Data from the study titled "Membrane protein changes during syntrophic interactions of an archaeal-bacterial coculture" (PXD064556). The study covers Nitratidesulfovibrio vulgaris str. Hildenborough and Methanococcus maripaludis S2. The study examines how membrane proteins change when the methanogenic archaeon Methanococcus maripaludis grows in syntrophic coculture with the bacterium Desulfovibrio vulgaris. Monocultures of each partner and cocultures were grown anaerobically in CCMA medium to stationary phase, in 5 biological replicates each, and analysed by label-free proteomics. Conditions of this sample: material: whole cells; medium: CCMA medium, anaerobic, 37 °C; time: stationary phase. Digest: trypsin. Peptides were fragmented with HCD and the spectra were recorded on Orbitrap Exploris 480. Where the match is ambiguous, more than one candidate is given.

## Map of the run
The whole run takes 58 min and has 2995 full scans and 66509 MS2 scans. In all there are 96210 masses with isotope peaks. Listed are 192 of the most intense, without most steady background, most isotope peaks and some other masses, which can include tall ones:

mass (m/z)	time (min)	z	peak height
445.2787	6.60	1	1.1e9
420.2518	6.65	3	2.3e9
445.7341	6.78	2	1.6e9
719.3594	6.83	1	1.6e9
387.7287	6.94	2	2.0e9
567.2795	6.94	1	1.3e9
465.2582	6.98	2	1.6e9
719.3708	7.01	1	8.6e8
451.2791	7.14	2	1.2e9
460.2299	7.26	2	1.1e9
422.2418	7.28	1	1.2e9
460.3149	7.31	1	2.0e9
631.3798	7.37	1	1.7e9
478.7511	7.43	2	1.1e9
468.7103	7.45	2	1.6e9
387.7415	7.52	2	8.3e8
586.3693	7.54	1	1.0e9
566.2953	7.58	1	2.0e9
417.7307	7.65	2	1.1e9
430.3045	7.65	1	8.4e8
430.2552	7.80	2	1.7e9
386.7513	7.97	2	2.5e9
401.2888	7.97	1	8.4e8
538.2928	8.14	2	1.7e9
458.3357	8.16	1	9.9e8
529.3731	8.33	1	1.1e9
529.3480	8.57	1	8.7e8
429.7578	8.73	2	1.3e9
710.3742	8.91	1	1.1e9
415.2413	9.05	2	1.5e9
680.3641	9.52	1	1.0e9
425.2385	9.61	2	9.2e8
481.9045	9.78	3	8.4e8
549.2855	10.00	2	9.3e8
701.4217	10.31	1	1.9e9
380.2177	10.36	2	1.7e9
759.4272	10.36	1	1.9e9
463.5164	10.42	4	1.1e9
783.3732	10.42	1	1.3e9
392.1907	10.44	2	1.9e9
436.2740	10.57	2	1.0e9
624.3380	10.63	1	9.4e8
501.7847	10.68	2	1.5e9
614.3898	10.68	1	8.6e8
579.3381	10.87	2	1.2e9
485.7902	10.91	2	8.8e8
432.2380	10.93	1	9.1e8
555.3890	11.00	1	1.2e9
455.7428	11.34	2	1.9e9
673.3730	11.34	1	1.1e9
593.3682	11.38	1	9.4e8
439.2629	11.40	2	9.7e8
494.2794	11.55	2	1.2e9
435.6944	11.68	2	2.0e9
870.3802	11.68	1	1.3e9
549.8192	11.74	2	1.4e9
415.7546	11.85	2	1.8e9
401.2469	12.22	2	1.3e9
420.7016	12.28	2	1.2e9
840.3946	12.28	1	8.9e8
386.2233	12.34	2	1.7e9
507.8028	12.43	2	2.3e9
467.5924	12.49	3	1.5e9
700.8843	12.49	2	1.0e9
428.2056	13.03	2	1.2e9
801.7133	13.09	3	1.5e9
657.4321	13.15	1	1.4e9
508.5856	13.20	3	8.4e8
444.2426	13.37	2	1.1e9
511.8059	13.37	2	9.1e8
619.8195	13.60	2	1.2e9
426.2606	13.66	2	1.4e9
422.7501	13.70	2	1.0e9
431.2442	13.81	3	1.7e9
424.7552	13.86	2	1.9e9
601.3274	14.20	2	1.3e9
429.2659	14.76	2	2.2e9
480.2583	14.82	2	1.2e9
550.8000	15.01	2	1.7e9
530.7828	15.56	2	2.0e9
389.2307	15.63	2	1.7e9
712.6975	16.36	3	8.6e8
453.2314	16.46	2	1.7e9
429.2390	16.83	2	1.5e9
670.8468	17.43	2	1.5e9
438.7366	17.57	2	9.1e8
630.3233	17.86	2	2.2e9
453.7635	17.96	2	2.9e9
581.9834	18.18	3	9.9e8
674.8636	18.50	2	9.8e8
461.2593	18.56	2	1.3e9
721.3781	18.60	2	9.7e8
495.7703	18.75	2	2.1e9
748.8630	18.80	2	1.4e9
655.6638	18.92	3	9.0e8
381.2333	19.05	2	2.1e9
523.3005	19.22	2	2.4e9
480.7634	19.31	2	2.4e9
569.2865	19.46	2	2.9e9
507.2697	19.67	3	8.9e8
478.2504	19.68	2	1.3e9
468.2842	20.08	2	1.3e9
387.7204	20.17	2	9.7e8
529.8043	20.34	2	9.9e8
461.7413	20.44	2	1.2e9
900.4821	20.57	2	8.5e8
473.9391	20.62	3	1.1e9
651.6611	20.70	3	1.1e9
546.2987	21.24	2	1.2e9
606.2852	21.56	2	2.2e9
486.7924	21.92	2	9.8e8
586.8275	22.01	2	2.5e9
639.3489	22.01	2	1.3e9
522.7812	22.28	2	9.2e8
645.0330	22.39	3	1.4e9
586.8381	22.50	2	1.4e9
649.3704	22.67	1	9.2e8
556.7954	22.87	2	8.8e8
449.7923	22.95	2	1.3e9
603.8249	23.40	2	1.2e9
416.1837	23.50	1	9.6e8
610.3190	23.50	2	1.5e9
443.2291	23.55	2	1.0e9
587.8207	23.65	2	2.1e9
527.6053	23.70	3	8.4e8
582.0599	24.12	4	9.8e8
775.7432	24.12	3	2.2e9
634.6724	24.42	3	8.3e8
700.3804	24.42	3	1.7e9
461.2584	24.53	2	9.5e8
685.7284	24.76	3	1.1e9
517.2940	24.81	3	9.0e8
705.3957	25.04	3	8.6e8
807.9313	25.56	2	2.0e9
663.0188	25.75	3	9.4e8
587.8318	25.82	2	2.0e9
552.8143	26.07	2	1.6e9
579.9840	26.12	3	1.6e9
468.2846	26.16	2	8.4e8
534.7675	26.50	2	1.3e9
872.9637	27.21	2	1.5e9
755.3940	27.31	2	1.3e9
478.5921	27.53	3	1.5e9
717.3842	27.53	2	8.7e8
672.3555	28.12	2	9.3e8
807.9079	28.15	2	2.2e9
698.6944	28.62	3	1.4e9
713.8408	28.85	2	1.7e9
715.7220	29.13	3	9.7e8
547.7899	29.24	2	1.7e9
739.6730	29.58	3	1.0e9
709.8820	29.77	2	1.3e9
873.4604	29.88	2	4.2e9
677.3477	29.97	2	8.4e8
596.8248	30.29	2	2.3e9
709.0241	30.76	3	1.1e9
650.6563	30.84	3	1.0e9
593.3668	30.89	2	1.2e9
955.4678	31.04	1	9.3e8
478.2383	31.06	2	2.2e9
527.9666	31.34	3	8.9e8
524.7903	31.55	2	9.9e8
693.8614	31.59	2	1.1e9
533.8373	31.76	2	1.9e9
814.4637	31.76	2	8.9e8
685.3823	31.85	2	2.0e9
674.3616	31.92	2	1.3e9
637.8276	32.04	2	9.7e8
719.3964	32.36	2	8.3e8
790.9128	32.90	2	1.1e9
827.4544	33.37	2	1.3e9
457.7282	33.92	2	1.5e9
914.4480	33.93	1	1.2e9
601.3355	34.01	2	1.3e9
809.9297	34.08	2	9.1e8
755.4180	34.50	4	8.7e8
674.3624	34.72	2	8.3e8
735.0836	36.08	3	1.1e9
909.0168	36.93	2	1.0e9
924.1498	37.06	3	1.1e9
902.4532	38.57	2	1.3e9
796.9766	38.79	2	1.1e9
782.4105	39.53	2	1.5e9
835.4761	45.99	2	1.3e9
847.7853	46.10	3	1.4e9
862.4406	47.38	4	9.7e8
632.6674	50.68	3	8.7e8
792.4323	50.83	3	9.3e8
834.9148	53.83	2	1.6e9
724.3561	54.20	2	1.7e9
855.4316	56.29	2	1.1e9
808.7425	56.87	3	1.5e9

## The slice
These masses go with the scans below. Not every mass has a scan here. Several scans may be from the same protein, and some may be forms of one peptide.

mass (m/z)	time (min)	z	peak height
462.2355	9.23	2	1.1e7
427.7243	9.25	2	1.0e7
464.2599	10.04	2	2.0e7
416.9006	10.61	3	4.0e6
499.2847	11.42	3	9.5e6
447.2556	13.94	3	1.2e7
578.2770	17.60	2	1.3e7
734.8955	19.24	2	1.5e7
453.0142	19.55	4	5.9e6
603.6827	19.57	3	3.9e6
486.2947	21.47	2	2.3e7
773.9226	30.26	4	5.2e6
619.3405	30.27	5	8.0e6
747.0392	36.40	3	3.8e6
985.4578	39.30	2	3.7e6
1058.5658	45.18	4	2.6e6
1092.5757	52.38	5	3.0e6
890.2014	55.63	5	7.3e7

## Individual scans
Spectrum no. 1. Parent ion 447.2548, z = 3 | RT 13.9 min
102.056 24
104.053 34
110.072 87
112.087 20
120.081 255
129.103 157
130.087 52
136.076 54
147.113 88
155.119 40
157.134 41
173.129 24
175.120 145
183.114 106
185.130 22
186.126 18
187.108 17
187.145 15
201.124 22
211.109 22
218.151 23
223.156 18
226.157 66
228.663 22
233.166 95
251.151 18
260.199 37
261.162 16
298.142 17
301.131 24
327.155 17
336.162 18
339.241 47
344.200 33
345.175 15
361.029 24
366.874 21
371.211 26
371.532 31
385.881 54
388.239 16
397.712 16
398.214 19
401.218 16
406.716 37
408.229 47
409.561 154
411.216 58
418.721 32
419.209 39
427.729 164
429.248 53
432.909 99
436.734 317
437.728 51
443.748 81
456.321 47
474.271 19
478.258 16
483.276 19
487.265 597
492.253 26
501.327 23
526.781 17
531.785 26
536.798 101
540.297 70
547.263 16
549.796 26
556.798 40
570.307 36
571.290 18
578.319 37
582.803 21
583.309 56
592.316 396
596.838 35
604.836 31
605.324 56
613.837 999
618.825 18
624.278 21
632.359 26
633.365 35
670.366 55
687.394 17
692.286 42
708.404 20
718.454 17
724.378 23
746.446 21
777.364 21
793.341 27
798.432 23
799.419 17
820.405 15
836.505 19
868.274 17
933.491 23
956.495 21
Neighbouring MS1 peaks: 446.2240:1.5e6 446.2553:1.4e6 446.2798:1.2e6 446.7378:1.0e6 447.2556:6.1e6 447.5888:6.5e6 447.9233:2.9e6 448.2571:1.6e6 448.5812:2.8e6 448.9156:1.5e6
Match: FLNEKDHPVLK (highly likely, 90%)
From: Acetyl-CoA decarbonylase/synthase complex subunit beta (cdhB, Q6LYK8, Methanococcus maripaludis)
Peak assignments: 147.113 (y1), 260.199 (y2), 456.321 (y4), 228.663 (y4^2+), 708.404 (y6), 836.505 (y7), 483.276 (y8^2+), 540.297 (y9^2+), 596.838 (y10^2+), 261.162 (b2), 129.103 (y1-H2O), 130.087 (y1-NH3), 474.271 (y8-H2O^2+), 531.785 (y9-NH3^2+), 233.166 (a2), 102.056 (immonium E), 110.072 (immonium H), 120.081 (immonium F)

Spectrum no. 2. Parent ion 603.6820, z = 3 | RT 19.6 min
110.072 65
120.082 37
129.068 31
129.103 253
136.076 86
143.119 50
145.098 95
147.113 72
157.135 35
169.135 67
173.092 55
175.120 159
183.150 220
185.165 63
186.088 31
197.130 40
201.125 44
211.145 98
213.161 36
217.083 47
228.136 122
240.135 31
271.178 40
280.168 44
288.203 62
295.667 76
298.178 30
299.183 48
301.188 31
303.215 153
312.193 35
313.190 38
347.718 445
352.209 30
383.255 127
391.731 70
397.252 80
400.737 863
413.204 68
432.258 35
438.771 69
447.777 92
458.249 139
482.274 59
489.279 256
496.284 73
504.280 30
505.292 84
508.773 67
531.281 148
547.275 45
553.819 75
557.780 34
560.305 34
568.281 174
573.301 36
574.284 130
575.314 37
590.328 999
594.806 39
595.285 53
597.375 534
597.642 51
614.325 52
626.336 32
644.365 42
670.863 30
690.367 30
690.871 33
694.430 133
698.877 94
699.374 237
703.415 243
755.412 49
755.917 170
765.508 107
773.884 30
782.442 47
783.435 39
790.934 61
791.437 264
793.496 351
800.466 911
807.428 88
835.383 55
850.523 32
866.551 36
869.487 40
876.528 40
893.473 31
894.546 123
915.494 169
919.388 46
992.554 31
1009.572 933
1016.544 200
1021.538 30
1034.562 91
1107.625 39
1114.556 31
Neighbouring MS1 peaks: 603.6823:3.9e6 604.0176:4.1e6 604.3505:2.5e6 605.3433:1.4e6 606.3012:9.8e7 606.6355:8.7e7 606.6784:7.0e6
Match: VIRVEPVTDPITGEKR (almost certain, 99%)
From: Phosphatidylserine decarboxylase proenzyme (psd, Q726X7, Nitratidesulfovibrio vulgaris)
Peak assignments: 175.120 (y1), 303.215 (y2), 432.258 (y3), 489.279 (y4), 590.328 (y5), 295.667 (y5^2+), 703.415 (y6), 352.209 (y6^2+), 800.466 (y7), 400.737 (y7^2+), 915.494 (y8), 458.249 (y8^2+), 1016.544 (y9), 508.773 (y9^2+), 213.161 (b2), 597.375 (b5), 694.430 (b6), 347.718 (b6^2+), 793.496 (b7), 397.252 (b7^2+), 894.546 (b8), 447.777 (b8^2+), 1009.572 (b9), 505.292 (b9^2+), 553.819 (b10^2+), 573.301 (y5-NH3), 783.435 (y7-NH3), 391.731 (y7-H2O^2+), 876.528 (b8-H2O), 438.771 (b8-H2O^2+), 992.554 (b9-NH3), 496.284 (b9-H2O^2+), 185.165 (a2), 866.551 (a8), 169.135 (int. PV-CO), 183.150 (int. PI-CO), 197.130 (int. PV), 201.125 (int. VT), 211.145 (int. PI), 217.083 (int. TD), 280.168 (int. PVT-H2O), 298.178 (int. PVT), 312.193 (int. PIT), 413.204 (int. PVTD), 482.274 (int. RVEP)

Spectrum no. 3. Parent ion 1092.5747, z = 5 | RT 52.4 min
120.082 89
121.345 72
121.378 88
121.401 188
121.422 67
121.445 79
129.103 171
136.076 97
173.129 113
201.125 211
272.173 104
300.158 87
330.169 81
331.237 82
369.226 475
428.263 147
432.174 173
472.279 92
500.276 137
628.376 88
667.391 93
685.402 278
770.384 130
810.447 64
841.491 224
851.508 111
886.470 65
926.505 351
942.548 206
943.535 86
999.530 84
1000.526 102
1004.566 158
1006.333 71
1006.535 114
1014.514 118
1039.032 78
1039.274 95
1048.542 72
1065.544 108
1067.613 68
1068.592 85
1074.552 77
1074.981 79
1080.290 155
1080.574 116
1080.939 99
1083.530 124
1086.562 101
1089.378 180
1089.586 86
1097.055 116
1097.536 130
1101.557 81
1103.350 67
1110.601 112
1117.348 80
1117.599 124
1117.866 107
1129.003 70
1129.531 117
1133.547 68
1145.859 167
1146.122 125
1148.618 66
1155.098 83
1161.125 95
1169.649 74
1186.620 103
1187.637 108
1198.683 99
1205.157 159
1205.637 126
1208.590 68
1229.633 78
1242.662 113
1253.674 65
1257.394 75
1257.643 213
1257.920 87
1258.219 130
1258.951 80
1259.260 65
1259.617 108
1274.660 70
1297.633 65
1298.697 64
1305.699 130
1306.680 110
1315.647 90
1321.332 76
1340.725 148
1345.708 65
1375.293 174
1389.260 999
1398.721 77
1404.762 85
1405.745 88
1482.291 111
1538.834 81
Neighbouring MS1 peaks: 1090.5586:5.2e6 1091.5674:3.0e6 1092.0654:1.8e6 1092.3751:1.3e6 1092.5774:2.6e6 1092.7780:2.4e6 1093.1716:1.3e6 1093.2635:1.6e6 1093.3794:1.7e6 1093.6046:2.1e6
Match: no confident match

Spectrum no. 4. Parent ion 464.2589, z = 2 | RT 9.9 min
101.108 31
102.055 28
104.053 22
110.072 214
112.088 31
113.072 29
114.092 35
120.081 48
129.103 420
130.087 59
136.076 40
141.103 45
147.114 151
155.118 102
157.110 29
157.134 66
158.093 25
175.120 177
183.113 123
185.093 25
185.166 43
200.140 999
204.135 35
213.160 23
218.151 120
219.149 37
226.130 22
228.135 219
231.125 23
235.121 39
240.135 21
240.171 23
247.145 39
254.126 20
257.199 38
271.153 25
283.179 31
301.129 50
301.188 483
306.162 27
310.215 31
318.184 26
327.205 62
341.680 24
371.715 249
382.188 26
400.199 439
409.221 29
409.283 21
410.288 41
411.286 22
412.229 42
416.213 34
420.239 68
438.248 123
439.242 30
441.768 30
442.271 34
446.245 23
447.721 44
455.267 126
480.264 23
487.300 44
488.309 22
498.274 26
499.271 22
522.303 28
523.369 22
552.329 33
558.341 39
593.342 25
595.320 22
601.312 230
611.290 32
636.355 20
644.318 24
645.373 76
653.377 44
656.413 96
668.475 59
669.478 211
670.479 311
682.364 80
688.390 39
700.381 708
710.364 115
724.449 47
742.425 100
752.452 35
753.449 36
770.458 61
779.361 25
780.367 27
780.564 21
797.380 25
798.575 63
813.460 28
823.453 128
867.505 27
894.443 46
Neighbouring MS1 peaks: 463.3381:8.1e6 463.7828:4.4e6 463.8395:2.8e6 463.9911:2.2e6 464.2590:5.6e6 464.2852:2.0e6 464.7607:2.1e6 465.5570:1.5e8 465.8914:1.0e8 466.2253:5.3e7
Match: NIVYHPGK (almost certain, 99%)
From: Phosphatidylserine decarboxylase proenzyme (psd, Q726X7, Nitratidesulfovibrio vulgaris)
Peak assignments: 147.114 (y1), 204.135 (y2), 301.188 (y3), 438.248 (y4), 601.312 (y5), 700.381 (y6), 813.460 (y7), 228.135 (b2), 327.205 (b3), 129.103 (y1-H2O), 130.087 (y1-NH3), 283.179 (y3-H2O), 420.239 (y4-H2O), 200.140 (a2), 400.199 (int. VYH), 101.108 (immonium K), 110.072 (immonium H), 136.076 (immonium Y)
Looks chimeric with: RNPALTVR/2 at m/z 463.78, with 175.120 (y1), 271.153 (b2), 439.242 (b4), 552.329 (b5), 653.377 (b6), 656.413 (y6), 770.458 (y7)

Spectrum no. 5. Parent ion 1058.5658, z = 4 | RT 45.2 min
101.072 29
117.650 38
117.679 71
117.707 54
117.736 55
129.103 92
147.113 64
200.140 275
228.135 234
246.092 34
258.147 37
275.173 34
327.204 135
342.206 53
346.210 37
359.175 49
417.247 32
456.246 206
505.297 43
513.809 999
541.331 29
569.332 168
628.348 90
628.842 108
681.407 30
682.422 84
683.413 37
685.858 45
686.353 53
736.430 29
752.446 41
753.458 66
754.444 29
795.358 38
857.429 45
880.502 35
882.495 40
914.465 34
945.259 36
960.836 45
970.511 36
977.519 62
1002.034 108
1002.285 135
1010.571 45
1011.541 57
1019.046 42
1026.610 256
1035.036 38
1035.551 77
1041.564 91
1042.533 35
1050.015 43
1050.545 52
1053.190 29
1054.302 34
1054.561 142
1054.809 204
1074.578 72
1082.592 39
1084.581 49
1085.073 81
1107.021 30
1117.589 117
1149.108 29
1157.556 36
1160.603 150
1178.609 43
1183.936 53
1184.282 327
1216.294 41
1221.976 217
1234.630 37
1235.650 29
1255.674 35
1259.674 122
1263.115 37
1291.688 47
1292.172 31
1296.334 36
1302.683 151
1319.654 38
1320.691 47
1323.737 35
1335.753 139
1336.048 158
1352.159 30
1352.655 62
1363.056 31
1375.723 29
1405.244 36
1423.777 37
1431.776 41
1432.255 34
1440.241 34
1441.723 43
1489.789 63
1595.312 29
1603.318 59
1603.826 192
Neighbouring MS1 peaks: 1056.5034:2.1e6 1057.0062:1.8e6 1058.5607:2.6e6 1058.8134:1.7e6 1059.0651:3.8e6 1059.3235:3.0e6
Match: unassigned

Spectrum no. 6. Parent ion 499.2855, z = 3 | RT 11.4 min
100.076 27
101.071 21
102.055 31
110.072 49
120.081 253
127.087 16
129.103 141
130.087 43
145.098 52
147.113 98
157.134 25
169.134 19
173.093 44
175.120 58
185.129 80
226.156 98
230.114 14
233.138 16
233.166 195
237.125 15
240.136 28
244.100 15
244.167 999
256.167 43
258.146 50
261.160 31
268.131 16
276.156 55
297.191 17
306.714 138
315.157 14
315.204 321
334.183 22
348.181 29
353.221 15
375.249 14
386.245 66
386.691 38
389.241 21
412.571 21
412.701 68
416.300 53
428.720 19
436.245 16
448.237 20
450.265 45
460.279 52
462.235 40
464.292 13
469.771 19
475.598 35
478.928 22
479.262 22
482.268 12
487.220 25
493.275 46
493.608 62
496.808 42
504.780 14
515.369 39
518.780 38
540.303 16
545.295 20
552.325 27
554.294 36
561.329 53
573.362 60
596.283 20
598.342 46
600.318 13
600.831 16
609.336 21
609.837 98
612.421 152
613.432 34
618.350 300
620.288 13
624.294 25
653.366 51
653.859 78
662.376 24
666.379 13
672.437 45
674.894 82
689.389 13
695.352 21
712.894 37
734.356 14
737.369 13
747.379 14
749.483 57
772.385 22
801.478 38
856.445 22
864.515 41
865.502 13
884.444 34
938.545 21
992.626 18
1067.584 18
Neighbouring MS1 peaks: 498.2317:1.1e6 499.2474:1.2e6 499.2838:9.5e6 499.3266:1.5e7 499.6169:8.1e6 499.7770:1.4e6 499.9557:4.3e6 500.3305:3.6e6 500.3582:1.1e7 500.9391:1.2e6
Compared with scan 1, this peptide measures about 156.09 Da heavier. The peaks in common include scan 1's b2. Moved by the same mass, divided by the ion's charge: scan 1's y2 to 416.300 (y3 here), y4 to 612.421 (y5 here), y4^2+ to 306.714 (y5^2+ here), y6 to 864.515 (y7 here), y8^2+ to 561.329 (y9^2+ here).
Match: FLNEKDHPVLKR (almost certain, 99%)
From: Acetyl-CoA decarbonylase/synthase complex subunit beta (cdhB, Q6LYK8, Methanococcus maripaludis)
Peak assignments: 175.120 (y1), 416.300 (y3), 515.369 (y4), 612.421 (y5), 306.714 (y5^2+), 749.483 (y6), 375.249 (y6^2+), 864.515 (y7), 496.808 (y8^2+), 561.329 (y9^2+), 618.350 (y10^2+), 412.571 (y10^3+), 674.894 (y11^2+), 450.265 (y11^3+), 261.160 (b2), 747.379 (b6), 884.444 (b7), 552.325 (y9-H2O^2+), 609.336 (y10-H2O^2+), 609.837 (y10-NH3^2+), 666.379 (y11-NH3^2+), 487.220 (b4-NH3), 233.166 (a2), 493.275 (parent-H2O^3+), 493.608 (parent-NH3^3+), 102.055 (immonium E), 110.072 (immonium H), 120.081 (immonium F)
Looks chimeric with: ATQKEHEVLAIEK/3 at m/z 499.28, with 147.113 (y1), 173.093 (b2), 276.156 (y2), 389.241 (y3), 460.279 (y4), 573.362 (y5), 672.437 (y6), 695.352 (b6), 801.478 (y7), 1067.584 (y9)

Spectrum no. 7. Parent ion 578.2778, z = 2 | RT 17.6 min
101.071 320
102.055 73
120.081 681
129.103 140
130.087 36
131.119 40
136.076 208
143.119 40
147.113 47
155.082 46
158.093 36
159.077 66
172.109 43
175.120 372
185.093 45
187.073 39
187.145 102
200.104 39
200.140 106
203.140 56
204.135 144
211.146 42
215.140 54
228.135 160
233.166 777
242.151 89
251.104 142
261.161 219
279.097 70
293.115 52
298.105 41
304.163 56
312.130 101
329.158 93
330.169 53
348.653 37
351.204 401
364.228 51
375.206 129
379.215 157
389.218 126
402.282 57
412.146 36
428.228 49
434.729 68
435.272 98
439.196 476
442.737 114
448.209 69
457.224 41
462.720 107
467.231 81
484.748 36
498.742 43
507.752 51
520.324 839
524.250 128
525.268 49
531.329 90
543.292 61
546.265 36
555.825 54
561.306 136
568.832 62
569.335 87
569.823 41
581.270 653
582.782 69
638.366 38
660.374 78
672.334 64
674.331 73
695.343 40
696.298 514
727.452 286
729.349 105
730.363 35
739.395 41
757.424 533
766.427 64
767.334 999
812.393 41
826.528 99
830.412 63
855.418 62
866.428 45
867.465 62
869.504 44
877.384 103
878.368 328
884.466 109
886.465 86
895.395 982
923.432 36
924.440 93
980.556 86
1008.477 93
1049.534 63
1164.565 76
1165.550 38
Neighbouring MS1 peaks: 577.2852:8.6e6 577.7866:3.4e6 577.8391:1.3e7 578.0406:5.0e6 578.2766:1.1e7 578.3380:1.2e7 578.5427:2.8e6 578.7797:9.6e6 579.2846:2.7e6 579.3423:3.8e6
Match: FLQADGGYER (almost certain, 99%)
From: Acetyl-CoA decarbonylase/synthase complex subunit beta (cdhB, Q6LYK8, Methanococcus maripaludis)
Peak assignments: 175.120 (y1), 304.163 (y2), 467.231 (y3), 524.250 (y4), 581.270 (y5), 696.298 (y6), 348.653 (y6^2+), 767.334 (y7), 895.395 (y8), 1008.477 (y9), 261.161 (b2), 389.218 (b3), 158.093 (y1-NH3), 877.384 (y8-H2O), 878.368 (y8-NH3), 439.196 (y8-H2O^2+), 233.166 (a2), 159.077 (int. AD-CO), 172.109 (int. QA-CO), 187.073 (int. AD), 200.104 (int. QA), 242.151 (int. LQ), 293.115 (int. YE), 101.071 (immonium Q), 102.055 (immonium E), 120.081 (immonium F), 136.076 (immonium Y)
Looks chimeric with: LGRSEEGTTTLDYEPEEVKR/4 at m/z 578.04, with 402.282 (y3), 531.329 (y4), 543.292 (b5), 660.374 (y5), 672.334 (b6), 757.424 (y6), 886.465 (y7), 1049.534 (y8), 1164.565 (y9)

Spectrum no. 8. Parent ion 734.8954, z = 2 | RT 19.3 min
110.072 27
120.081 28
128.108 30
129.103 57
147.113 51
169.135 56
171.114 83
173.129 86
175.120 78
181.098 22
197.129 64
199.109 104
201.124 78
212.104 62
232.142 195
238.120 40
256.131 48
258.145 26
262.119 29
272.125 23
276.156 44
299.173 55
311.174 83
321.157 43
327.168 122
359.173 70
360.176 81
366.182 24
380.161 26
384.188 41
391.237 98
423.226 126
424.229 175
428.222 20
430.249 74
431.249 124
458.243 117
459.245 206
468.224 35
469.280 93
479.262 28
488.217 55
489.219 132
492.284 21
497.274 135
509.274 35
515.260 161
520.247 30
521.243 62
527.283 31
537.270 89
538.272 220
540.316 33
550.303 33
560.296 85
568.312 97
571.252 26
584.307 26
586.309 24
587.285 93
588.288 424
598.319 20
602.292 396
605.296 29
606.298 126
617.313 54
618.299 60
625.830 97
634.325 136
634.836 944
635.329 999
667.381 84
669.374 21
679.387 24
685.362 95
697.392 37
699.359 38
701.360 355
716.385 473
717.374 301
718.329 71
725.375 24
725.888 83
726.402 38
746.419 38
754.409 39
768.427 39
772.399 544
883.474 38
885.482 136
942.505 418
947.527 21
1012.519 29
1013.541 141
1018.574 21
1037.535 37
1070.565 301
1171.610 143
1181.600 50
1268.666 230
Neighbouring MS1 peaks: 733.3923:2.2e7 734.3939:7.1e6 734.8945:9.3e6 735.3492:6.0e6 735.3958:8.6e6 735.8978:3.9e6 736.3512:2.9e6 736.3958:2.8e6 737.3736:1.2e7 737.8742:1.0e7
Match: VTPTGAGLAVSPADGR (almost certain, 99%)
From: Phosphatidylserine decarboxylase proenzyme (psd, Q726X7, Nitratidesulfovibrio vulgaris)
Peak assignments: 175.120 (y1), 232.142 (y2), 515.260 (y5), 602.292 (y6), 701.360 (y7), 772.399 (y8), 885.482 (y9), 942.505 (y10), 1013.541 (y11), 1070.565 (y12), 1171.610 (y13), 586.309 (y13^2+), 1268.666 (y14), 634.836 (y14^2+), 685.362 (y15^2+), 201.124 (b2), 527.283 (b6), 584.307 (b7), 697.392 (b8), 768.427 (b9), 625.830 (y14-H2O^2+), 509.274 (b6-H2O), 679.387 (b8-H2O), 173.129 (a2), 725.888 (parent-H2O^2+), 171.114 (int. GL), 181.098 (int. TP-H2O), 199.109 (int. TP), 238.120 (int. PTG-H2O), 256.131 (int. PTG), 258.145 (int. AVS), 299.173 (int. GAGL), 327.168 (int. PTGA), 384.188 (int. PTGAG), 497.274 (int. PTGAGL)
Looks chimeric with: AEAALEHSVAGSIGR/2 at m/z 734.39, with 272.125 (b3), 746.419 (y8), 883.474 (y9), 1012.519 (y10)

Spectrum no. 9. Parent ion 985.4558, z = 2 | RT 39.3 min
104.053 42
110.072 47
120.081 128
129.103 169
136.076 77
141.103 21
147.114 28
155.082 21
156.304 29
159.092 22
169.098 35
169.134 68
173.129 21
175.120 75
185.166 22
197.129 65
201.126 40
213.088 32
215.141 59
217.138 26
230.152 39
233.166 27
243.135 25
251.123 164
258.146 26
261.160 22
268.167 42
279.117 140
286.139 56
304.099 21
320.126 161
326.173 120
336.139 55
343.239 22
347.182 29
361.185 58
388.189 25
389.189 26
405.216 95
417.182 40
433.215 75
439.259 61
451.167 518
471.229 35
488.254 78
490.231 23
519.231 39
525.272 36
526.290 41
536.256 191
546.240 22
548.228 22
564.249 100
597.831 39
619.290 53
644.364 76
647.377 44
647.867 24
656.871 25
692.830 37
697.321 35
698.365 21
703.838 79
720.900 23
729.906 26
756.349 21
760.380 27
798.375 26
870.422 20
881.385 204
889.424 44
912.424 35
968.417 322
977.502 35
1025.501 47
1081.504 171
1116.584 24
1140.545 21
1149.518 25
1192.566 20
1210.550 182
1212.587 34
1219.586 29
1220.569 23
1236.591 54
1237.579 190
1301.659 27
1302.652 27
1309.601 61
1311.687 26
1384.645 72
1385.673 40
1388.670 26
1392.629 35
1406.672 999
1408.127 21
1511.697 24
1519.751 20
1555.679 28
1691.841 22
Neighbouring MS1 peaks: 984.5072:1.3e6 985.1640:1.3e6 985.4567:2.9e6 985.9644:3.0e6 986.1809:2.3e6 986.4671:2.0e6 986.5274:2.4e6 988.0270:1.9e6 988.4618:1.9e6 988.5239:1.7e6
Match: MFGDIPVEISPMYEGER (highly likely, 90%)
From: Acetyl-CoA decarbonylase/synthase complex subunit beta (cdhB, Q6LYK8, Methanococcus maripaludis)
Peak assignments: 175.120 (y1), 361.185 (y3), 490.231 (y4), 881.385 (y7), 968.417 (y8), 1081.504 (y9), 1210.550 (y10), 1309.601 (y11), 1406.672 (y12), 703.838 (y12^2+), 1519.751 (y13), 279.117 (b2), 336.139 (b3), 451.167 (b4), 564.249 (b5), 760.380 (b7), 889.424 (b8), 1388.670 (y12-H2O), 546.240 (b5-H2O), 251.123 (a2), 536.256 (a5), 169.134 (int. PV-CO), 173.129 (int. IS-CO), 197.129 (int. PV), 201.126 (int. IS), 215.141 (int. EI-CO), 243.135 (int. EI), 286.139 (int. GDI), 320.126 (int. FGD), 326.173 (int. DIP), 439.259 (int. IPVE), 526.290 (int. PVEIS), 104.053 (immonium M), 120.081 (immonium F), 136.076 (immonium Y)

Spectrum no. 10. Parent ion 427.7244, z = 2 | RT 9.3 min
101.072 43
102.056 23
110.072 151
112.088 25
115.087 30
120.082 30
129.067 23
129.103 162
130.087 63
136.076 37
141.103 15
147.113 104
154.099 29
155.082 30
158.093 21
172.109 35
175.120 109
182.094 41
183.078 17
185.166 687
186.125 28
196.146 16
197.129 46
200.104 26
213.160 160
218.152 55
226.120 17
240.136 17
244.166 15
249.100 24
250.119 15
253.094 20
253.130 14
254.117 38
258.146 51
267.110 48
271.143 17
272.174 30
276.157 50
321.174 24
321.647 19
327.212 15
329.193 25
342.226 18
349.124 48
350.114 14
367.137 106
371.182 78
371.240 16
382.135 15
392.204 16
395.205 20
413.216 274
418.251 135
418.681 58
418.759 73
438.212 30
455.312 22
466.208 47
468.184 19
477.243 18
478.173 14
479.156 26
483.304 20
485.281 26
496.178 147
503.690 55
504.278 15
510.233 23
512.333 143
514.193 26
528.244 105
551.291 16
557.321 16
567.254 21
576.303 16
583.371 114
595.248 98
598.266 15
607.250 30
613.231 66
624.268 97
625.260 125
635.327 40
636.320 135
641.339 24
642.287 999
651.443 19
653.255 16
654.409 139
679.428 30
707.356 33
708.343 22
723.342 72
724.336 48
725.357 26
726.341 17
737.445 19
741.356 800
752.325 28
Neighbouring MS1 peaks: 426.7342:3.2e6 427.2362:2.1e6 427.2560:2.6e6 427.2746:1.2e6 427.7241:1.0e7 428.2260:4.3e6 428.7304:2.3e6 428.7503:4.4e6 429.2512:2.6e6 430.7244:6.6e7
Match: no confident match

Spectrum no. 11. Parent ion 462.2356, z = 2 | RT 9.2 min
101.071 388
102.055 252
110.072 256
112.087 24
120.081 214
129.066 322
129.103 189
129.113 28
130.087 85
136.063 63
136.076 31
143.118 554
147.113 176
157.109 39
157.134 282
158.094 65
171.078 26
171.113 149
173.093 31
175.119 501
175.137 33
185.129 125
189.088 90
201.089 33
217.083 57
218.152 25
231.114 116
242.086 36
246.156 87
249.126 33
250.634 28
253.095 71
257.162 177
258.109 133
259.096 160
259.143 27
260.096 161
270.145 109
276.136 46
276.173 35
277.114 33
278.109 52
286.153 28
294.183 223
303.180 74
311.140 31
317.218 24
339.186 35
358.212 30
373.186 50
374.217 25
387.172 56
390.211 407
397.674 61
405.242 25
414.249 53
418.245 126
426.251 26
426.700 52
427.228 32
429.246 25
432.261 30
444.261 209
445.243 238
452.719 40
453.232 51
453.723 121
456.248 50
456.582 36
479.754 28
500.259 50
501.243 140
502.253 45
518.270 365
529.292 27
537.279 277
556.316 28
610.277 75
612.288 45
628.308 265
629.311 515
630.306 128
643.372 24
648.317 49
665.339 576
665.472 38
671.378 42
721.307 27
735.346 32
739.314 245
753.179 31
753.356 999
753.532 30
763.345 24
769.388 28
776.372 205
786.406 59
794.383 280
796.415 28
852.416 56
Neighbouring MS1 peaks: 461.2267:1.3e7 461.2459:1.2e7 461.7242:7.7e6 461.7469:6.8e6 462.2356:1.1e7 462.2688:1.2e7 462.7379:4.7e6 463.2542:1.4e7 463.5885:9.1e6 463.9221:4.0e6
Match: AVSEYQAR (almost certain, 99%)
From: Acetyl-CoA decarbonylase/synthase complex subunit beta (cdhB, Q6LYK8, Methanococcus maripaludis)
Peak assignments: 175.119 (y1), 246.156 (y2), 374.217 (y3), 537.279 (y4), 753.356 (y6), 852.416 (y7), 171.113 (b2), 157.109 (y1-H2O), 158.094 (y1-NH3), 648.317 (y5-H2O), 735.346 (y6-H2O), 143.118 (a2), 453.232 (parent-H2O^2+), 453.723 (parent-NH3^2+), 101.071 (immonium Q), 102.055 (immonium E), 112.087 (immonium R-NH3), 129.113 (immonium R), 136.076 (immonium Y)

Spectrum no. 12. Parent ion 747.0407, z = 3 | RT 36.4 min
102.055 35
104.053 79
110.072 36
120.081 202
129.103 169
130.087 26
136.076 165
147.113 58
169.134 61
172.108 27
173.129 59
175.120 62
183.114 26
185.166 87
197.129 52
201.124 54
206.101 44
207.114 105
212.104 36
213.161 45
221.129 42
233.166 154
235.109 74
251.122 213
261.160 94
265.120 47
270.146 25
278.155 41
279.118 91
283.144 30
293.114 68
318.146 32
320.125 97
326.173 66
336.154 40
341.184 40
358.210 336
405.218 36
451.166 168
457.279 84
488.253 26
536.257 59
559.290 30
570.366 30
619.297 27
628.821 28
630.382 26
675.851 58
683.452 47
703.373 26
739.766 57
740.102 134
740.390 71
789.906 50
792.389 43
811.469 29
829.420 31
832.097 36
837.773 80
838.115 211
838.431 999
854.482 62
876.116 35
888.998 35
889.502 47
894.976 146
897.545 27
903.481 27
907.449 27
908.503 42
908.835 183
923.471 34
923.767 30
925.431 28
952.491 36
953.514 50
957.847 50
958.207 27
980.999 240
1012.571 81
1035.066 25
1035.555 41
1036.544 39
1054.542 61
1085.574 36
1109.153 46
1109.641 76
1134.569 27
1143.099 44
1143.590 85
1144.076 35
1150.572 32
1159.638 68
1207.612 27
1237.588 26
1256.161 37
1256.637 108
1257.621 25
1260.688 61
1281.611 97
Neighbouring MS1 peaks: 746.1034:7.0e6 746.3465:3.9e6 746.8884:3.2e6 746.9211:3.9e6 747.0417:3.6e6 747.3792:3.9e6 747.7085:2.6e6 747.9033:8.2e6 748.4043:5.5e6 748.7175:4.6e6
Against scan 9, this peptide measures about 269.20 Da heavier. Shared peaks include that scan's b2, b4 and y1. Shifted by that mass, divided by the ion's charge: scan 9's y7 to 1150.572 (y9 here), y12^2+ to 838.431 (y14^2+ here).
Match: MFGDIPVEISPMYEGERIR (almost certain, 99%)
From: Acetyl-CoA decarbonylase/synthase complex subunit beta (cdhB, Q6LYK8, Methanococcus maripaludis)
Peak assignments: 175.120 (y1), 1150.572 (y9), 675.851 (y11^2+), 789.906 (y13^2+), 838.431 (y14^2+), 894.976 (y15^2+), 952.491 (y16^2+), 980.999 (y17^2+), 1054.542 (y18^2+), 279.118 (b2), 451.166 (b4), 829.420 (y14-H2O^2+), 251.122 (a2), 320.125 (int. FGD), 326.173 (int. DIP), 102.055 (immonium E), 104.053 (immonium M), 120.081 (immonium F), 136.076 (immonium Y)

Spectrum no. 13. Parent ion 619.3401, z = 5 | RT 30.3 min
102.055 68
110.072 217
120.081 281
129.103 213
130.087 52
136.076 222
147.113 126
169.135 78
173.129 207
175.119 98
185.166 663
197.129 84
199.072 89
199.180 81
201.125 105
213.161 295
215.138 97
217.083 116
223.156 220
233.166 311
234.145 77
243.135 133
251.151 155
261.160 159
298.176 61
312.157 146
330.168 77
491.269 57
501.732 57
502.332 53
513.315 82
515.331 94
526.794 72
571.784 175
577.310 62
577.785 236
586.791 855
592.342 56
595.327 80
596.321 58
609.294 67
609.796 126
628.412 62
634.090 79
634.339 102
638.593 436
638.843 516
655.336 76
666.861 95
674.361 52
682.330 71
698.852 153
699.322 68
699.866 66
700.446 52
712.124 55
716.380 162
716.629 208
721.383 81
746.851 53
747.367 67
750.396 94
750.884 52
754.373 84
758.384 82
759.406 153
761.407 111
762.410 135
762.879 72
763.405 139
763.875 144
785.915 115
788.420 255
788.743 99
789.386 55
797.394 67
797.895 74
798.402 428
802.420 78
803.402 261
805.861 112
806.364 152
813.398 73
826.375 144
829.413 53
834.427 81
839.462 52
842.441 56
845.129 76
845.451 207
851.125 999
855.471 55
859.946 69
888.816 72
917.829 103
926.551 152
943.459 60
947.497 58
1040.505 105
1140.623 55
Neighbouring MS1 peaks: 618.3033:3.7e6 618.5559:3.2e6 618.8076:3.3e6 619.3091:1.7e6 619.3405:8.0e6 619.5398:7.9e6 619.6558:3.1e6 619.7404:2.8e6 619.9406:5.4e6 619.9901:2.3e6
Match: VLESIPEELRDKIATEEDVSSIHNLKK (about even, 50%) / VIESIPEELRDKIATEEDVSSIHNLKK (about even, 50%)
Mass alone cannot separate the I and L versions.
From: Acetyl-CoA decarbonylase/synthase complex subunit beta (cdhB, Q6LYK8, Methanococcus maripaludis)
Peak assignments for the leading candidate: 147.113 (y1), 502.332 (y4), 926.551 (y8), 513.315 (y9^2+), 1140.623 (y10), 699.866 (y12^2+), 750.396 (y13^2+), 785.915 (y14^2+), 842.441 (y15^2+), 851.125 (y22^3+), 888.816 (y23^3+), 917.829 (y24^3+), 213.161 (b2), 129.103 (y1-H2O), 130.087 (y1-NH3), 839.462 (b15-NH3^2+), 185.166 (a2), 298.176 (int. SIP), 312.157 (int. LES-H2O), 330.168 (int. LES), 102.055 (immonium E), 110.072 (immonium H)

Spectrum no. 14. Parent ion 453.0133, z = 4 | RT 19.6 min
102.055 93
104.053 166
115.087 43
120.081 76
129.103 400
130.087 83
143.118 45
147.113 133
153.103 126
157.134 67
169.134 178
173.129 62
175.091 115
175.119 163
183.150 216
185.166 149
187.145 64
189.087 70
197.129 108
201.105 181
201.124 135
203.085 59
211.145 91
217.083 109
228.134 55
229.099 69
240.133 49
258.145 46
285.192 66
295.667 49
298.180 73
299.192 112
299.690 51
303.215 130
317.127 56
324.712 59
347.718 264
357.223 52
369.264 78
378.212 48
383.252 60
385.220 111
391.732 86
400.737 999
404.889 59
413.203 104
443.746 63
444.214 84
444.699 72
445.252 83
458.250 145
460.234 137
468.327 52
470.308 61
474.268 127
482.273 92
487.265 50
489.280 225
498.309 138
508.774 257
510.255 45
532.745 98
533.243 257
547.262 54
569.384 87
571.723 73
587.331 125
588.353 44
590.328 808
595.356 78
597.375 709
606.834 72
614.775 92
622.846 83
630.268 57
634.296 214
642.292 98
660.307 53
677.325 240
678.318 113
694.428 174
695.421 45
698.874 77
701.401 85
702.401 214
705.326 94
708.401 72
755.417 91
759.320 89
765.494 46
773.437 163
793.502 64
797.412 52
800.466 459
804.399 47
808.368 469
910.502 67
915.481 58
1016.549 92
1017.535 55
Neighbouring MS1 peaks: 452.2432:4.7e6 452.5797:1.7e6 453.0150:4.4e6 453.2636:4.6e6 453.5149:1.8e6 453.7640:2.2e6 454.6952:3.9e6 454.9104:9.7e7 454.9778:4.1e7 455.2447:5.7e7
The same neutral mass as scan 2, at another charge and at about the same time. Shared peaks include scan 2's y4, y5, y5^2+, y7, y7^2+, y8^2+, y9 and y9^2+.
Match: VIRVEPVTDPITGEKR (almost certain, 99%)
From: Phosphatidylserine decarboxylase proenzyme (psd, Q726X7, Nitratidesulfovibrio vulgaris)
Peak assignments: 175.119 (y1), 303.215 (y2), 489.280 (y4), 590.328 (y5), 295.667 (y5^2+), 800.466 (y7), 400.737 (y7^2+), 458.250 (y8^2+), 1016.549 (y9), 508.774 (y9^2+), 606.834 (y11^2+), 404.889 (y11^3+), 369.264 (b3), 468.327 (b4), 597.375 (b5), 299.192 (b5^2+), 694.428 (b6), 347.718 (b6^2+), 793.502 (b7), 391.732 (y7-H2O^2+), 185.166 (a2), 385.220 (int. RVE), 413.203 (int. PVTD), 482.273 (int. RVEP), 498.309 (int. IRVE), 510.255 (int. PVTDP), 102.055 (immonium E)

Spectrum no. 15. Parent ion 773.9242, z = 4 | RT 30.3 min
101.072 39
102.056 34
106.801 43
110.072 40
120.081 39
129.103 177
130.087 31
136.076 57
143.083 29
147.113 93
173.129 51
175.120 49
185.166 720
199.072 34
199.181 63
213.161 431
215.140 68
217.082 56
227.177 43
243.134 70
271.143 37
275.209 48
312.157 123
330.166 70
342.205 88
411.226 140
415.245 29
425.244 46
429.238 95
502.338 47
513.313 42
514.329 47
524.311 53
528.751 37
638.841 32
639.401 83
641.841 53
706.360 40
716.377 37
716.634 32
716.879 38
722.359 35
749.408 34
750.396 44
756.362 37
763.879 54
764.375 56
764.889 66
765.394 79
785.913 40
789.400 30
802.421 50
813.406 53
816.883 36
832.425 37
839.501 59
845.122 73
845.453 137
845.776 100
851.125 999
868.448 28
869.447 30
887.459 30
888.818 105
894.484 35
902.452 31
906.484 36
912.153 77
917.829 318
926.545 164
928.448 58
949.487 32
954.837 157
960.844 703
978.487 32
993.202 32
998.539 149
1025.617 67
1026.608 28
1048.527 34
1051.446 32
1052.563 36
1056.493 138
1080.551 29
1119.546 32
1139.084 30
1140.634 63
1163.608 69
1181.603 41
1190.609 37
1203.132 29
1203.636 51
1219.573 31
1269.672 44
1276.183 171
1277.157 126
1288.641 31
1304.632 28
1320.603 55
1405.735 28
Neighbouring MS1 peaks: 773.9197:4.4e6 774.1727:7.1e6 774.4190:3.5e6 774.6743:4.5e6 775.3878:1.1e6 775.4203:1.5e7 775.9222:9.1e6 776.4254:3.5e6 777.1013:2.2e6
Match: VLESIPEELRDKIATEEDVSSIHNLKK (about even, 50%) / VIESIPEELRDKIATEEDVSSIHNLKK (about even, 50%)
Mass alone cannot separate the I and L versions.
From: Acetyl-CoA decarbonylase/synthase complex subunit beta (cdhB, Q6LYK8, Methanococcus maripaludis)
Peak assignments for the leading candidate: 147.113 (y1), 275.209 (y2), 502.338 (y4), 639.401 (y5), 926.545 (y8), 1025.617 (y9), 513.313 (y9^2+), 1140.634 (y10), 1269.672 (y11), 750.396 (y13^2+), 785.913 (y14^2+), 1276.183 (y22^2+), 851.125 (y22^3+), 888.818 (y23^3+), 917.829 (y24^3+), 960.844 (y25^3+), 998.539 (y26^3+), 213.161 (b2), 342.205 (b3), 429.238 (b4), 902.452 (b24^3+), 129.103 (y1-H2O), 130.087 (y1-NH3), 411.226 (b4-H2O), 524.311 (b5-H2O), 185.166 (a2), 199.072 (int. ES-H2O), 215.140 (int. LE-CO), 217.082 (int. ES), 243.134 (int. LE), 312.157 (int. LES-H2O), 330.166 (int. LES), 102.056 (immonium E), 110.072 (immonium H)

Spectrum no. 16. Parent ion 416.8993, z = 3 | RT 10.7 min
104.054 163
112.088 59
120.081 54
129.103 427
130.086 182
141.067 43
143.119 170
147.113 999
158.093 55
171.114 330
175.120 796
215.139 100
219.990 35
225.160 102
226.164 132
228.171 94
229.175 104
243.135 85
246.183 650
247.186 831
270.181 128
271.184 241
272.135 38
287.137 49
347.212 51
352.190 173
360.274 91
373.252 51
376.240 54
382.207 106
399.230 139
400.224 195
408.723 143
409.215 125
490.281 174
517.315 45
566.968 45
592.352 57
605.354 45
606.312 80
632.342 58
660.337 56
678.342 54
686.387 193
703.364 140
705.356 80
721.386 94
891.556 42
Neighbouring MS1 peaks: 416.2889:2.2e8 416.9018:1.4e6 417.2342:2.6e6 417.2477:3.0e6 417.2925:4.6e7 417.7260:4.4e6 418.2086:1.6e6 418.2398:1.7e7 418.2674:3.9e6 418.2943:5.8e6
Match: unidentified

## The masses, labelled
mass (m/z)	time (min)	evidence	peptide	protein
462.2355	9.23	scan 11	AVSEYQAR	cdhB
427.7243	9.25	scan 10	unassigned	-
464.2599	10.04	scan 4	NIVYHPGK	psd
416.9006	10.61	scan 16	unassigned	-
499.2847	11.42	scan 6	FLNEKDHPVLKR	cdhB
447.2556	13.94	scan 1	FLNEKDHPVLK	cdhB
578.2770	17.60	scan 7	FLQADGGYER	cdhB
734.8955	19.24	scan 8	VTPTGAGLAVSPADGR	psd
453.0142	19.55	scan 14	VIRVEPVTDPITGEKR	psd
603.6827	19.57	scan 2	VIRVEPVTDPITGEKR	psd
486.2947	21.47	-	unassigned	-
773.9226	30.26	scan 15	VLESIPEELRDKIATEEDVSSIHNLKK (I or L uncertain)	cdhB
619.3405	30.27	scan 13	VLESIPEELRDKIATEEDVSSIHNLKK (I or L uncertain)	cdhB
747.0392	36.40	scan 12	MFGDIPVEISPMYEGERIR	cdhB
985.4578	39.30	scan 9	MFGDIPVEISPMYEGER	cdhB
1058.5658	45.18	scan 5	unassigned	-
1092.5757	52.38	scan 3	unassigned	-
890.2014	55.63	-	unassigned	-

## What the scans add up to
- Scans 1, 6, 7, 9, 11, 12, 13 and 15: 7 peptides of Acetyl-CoA decarbonylase/synthase complex subunit beta (cdhB, Q6LYK8, Methanococcus maripaludis). These scans cover residues 1-19, 163-170, 339-348 and 360-398 of its 457 residues.
- Scans 2, 4, 8 and 14: 3 peptides of Phosphatidylserine decarboxylase proenzyme (psd, Q726X7, Nitratidesulfovibrio vulgaris). These scans cover residues 55-86 and 111-118 of its 217 residues.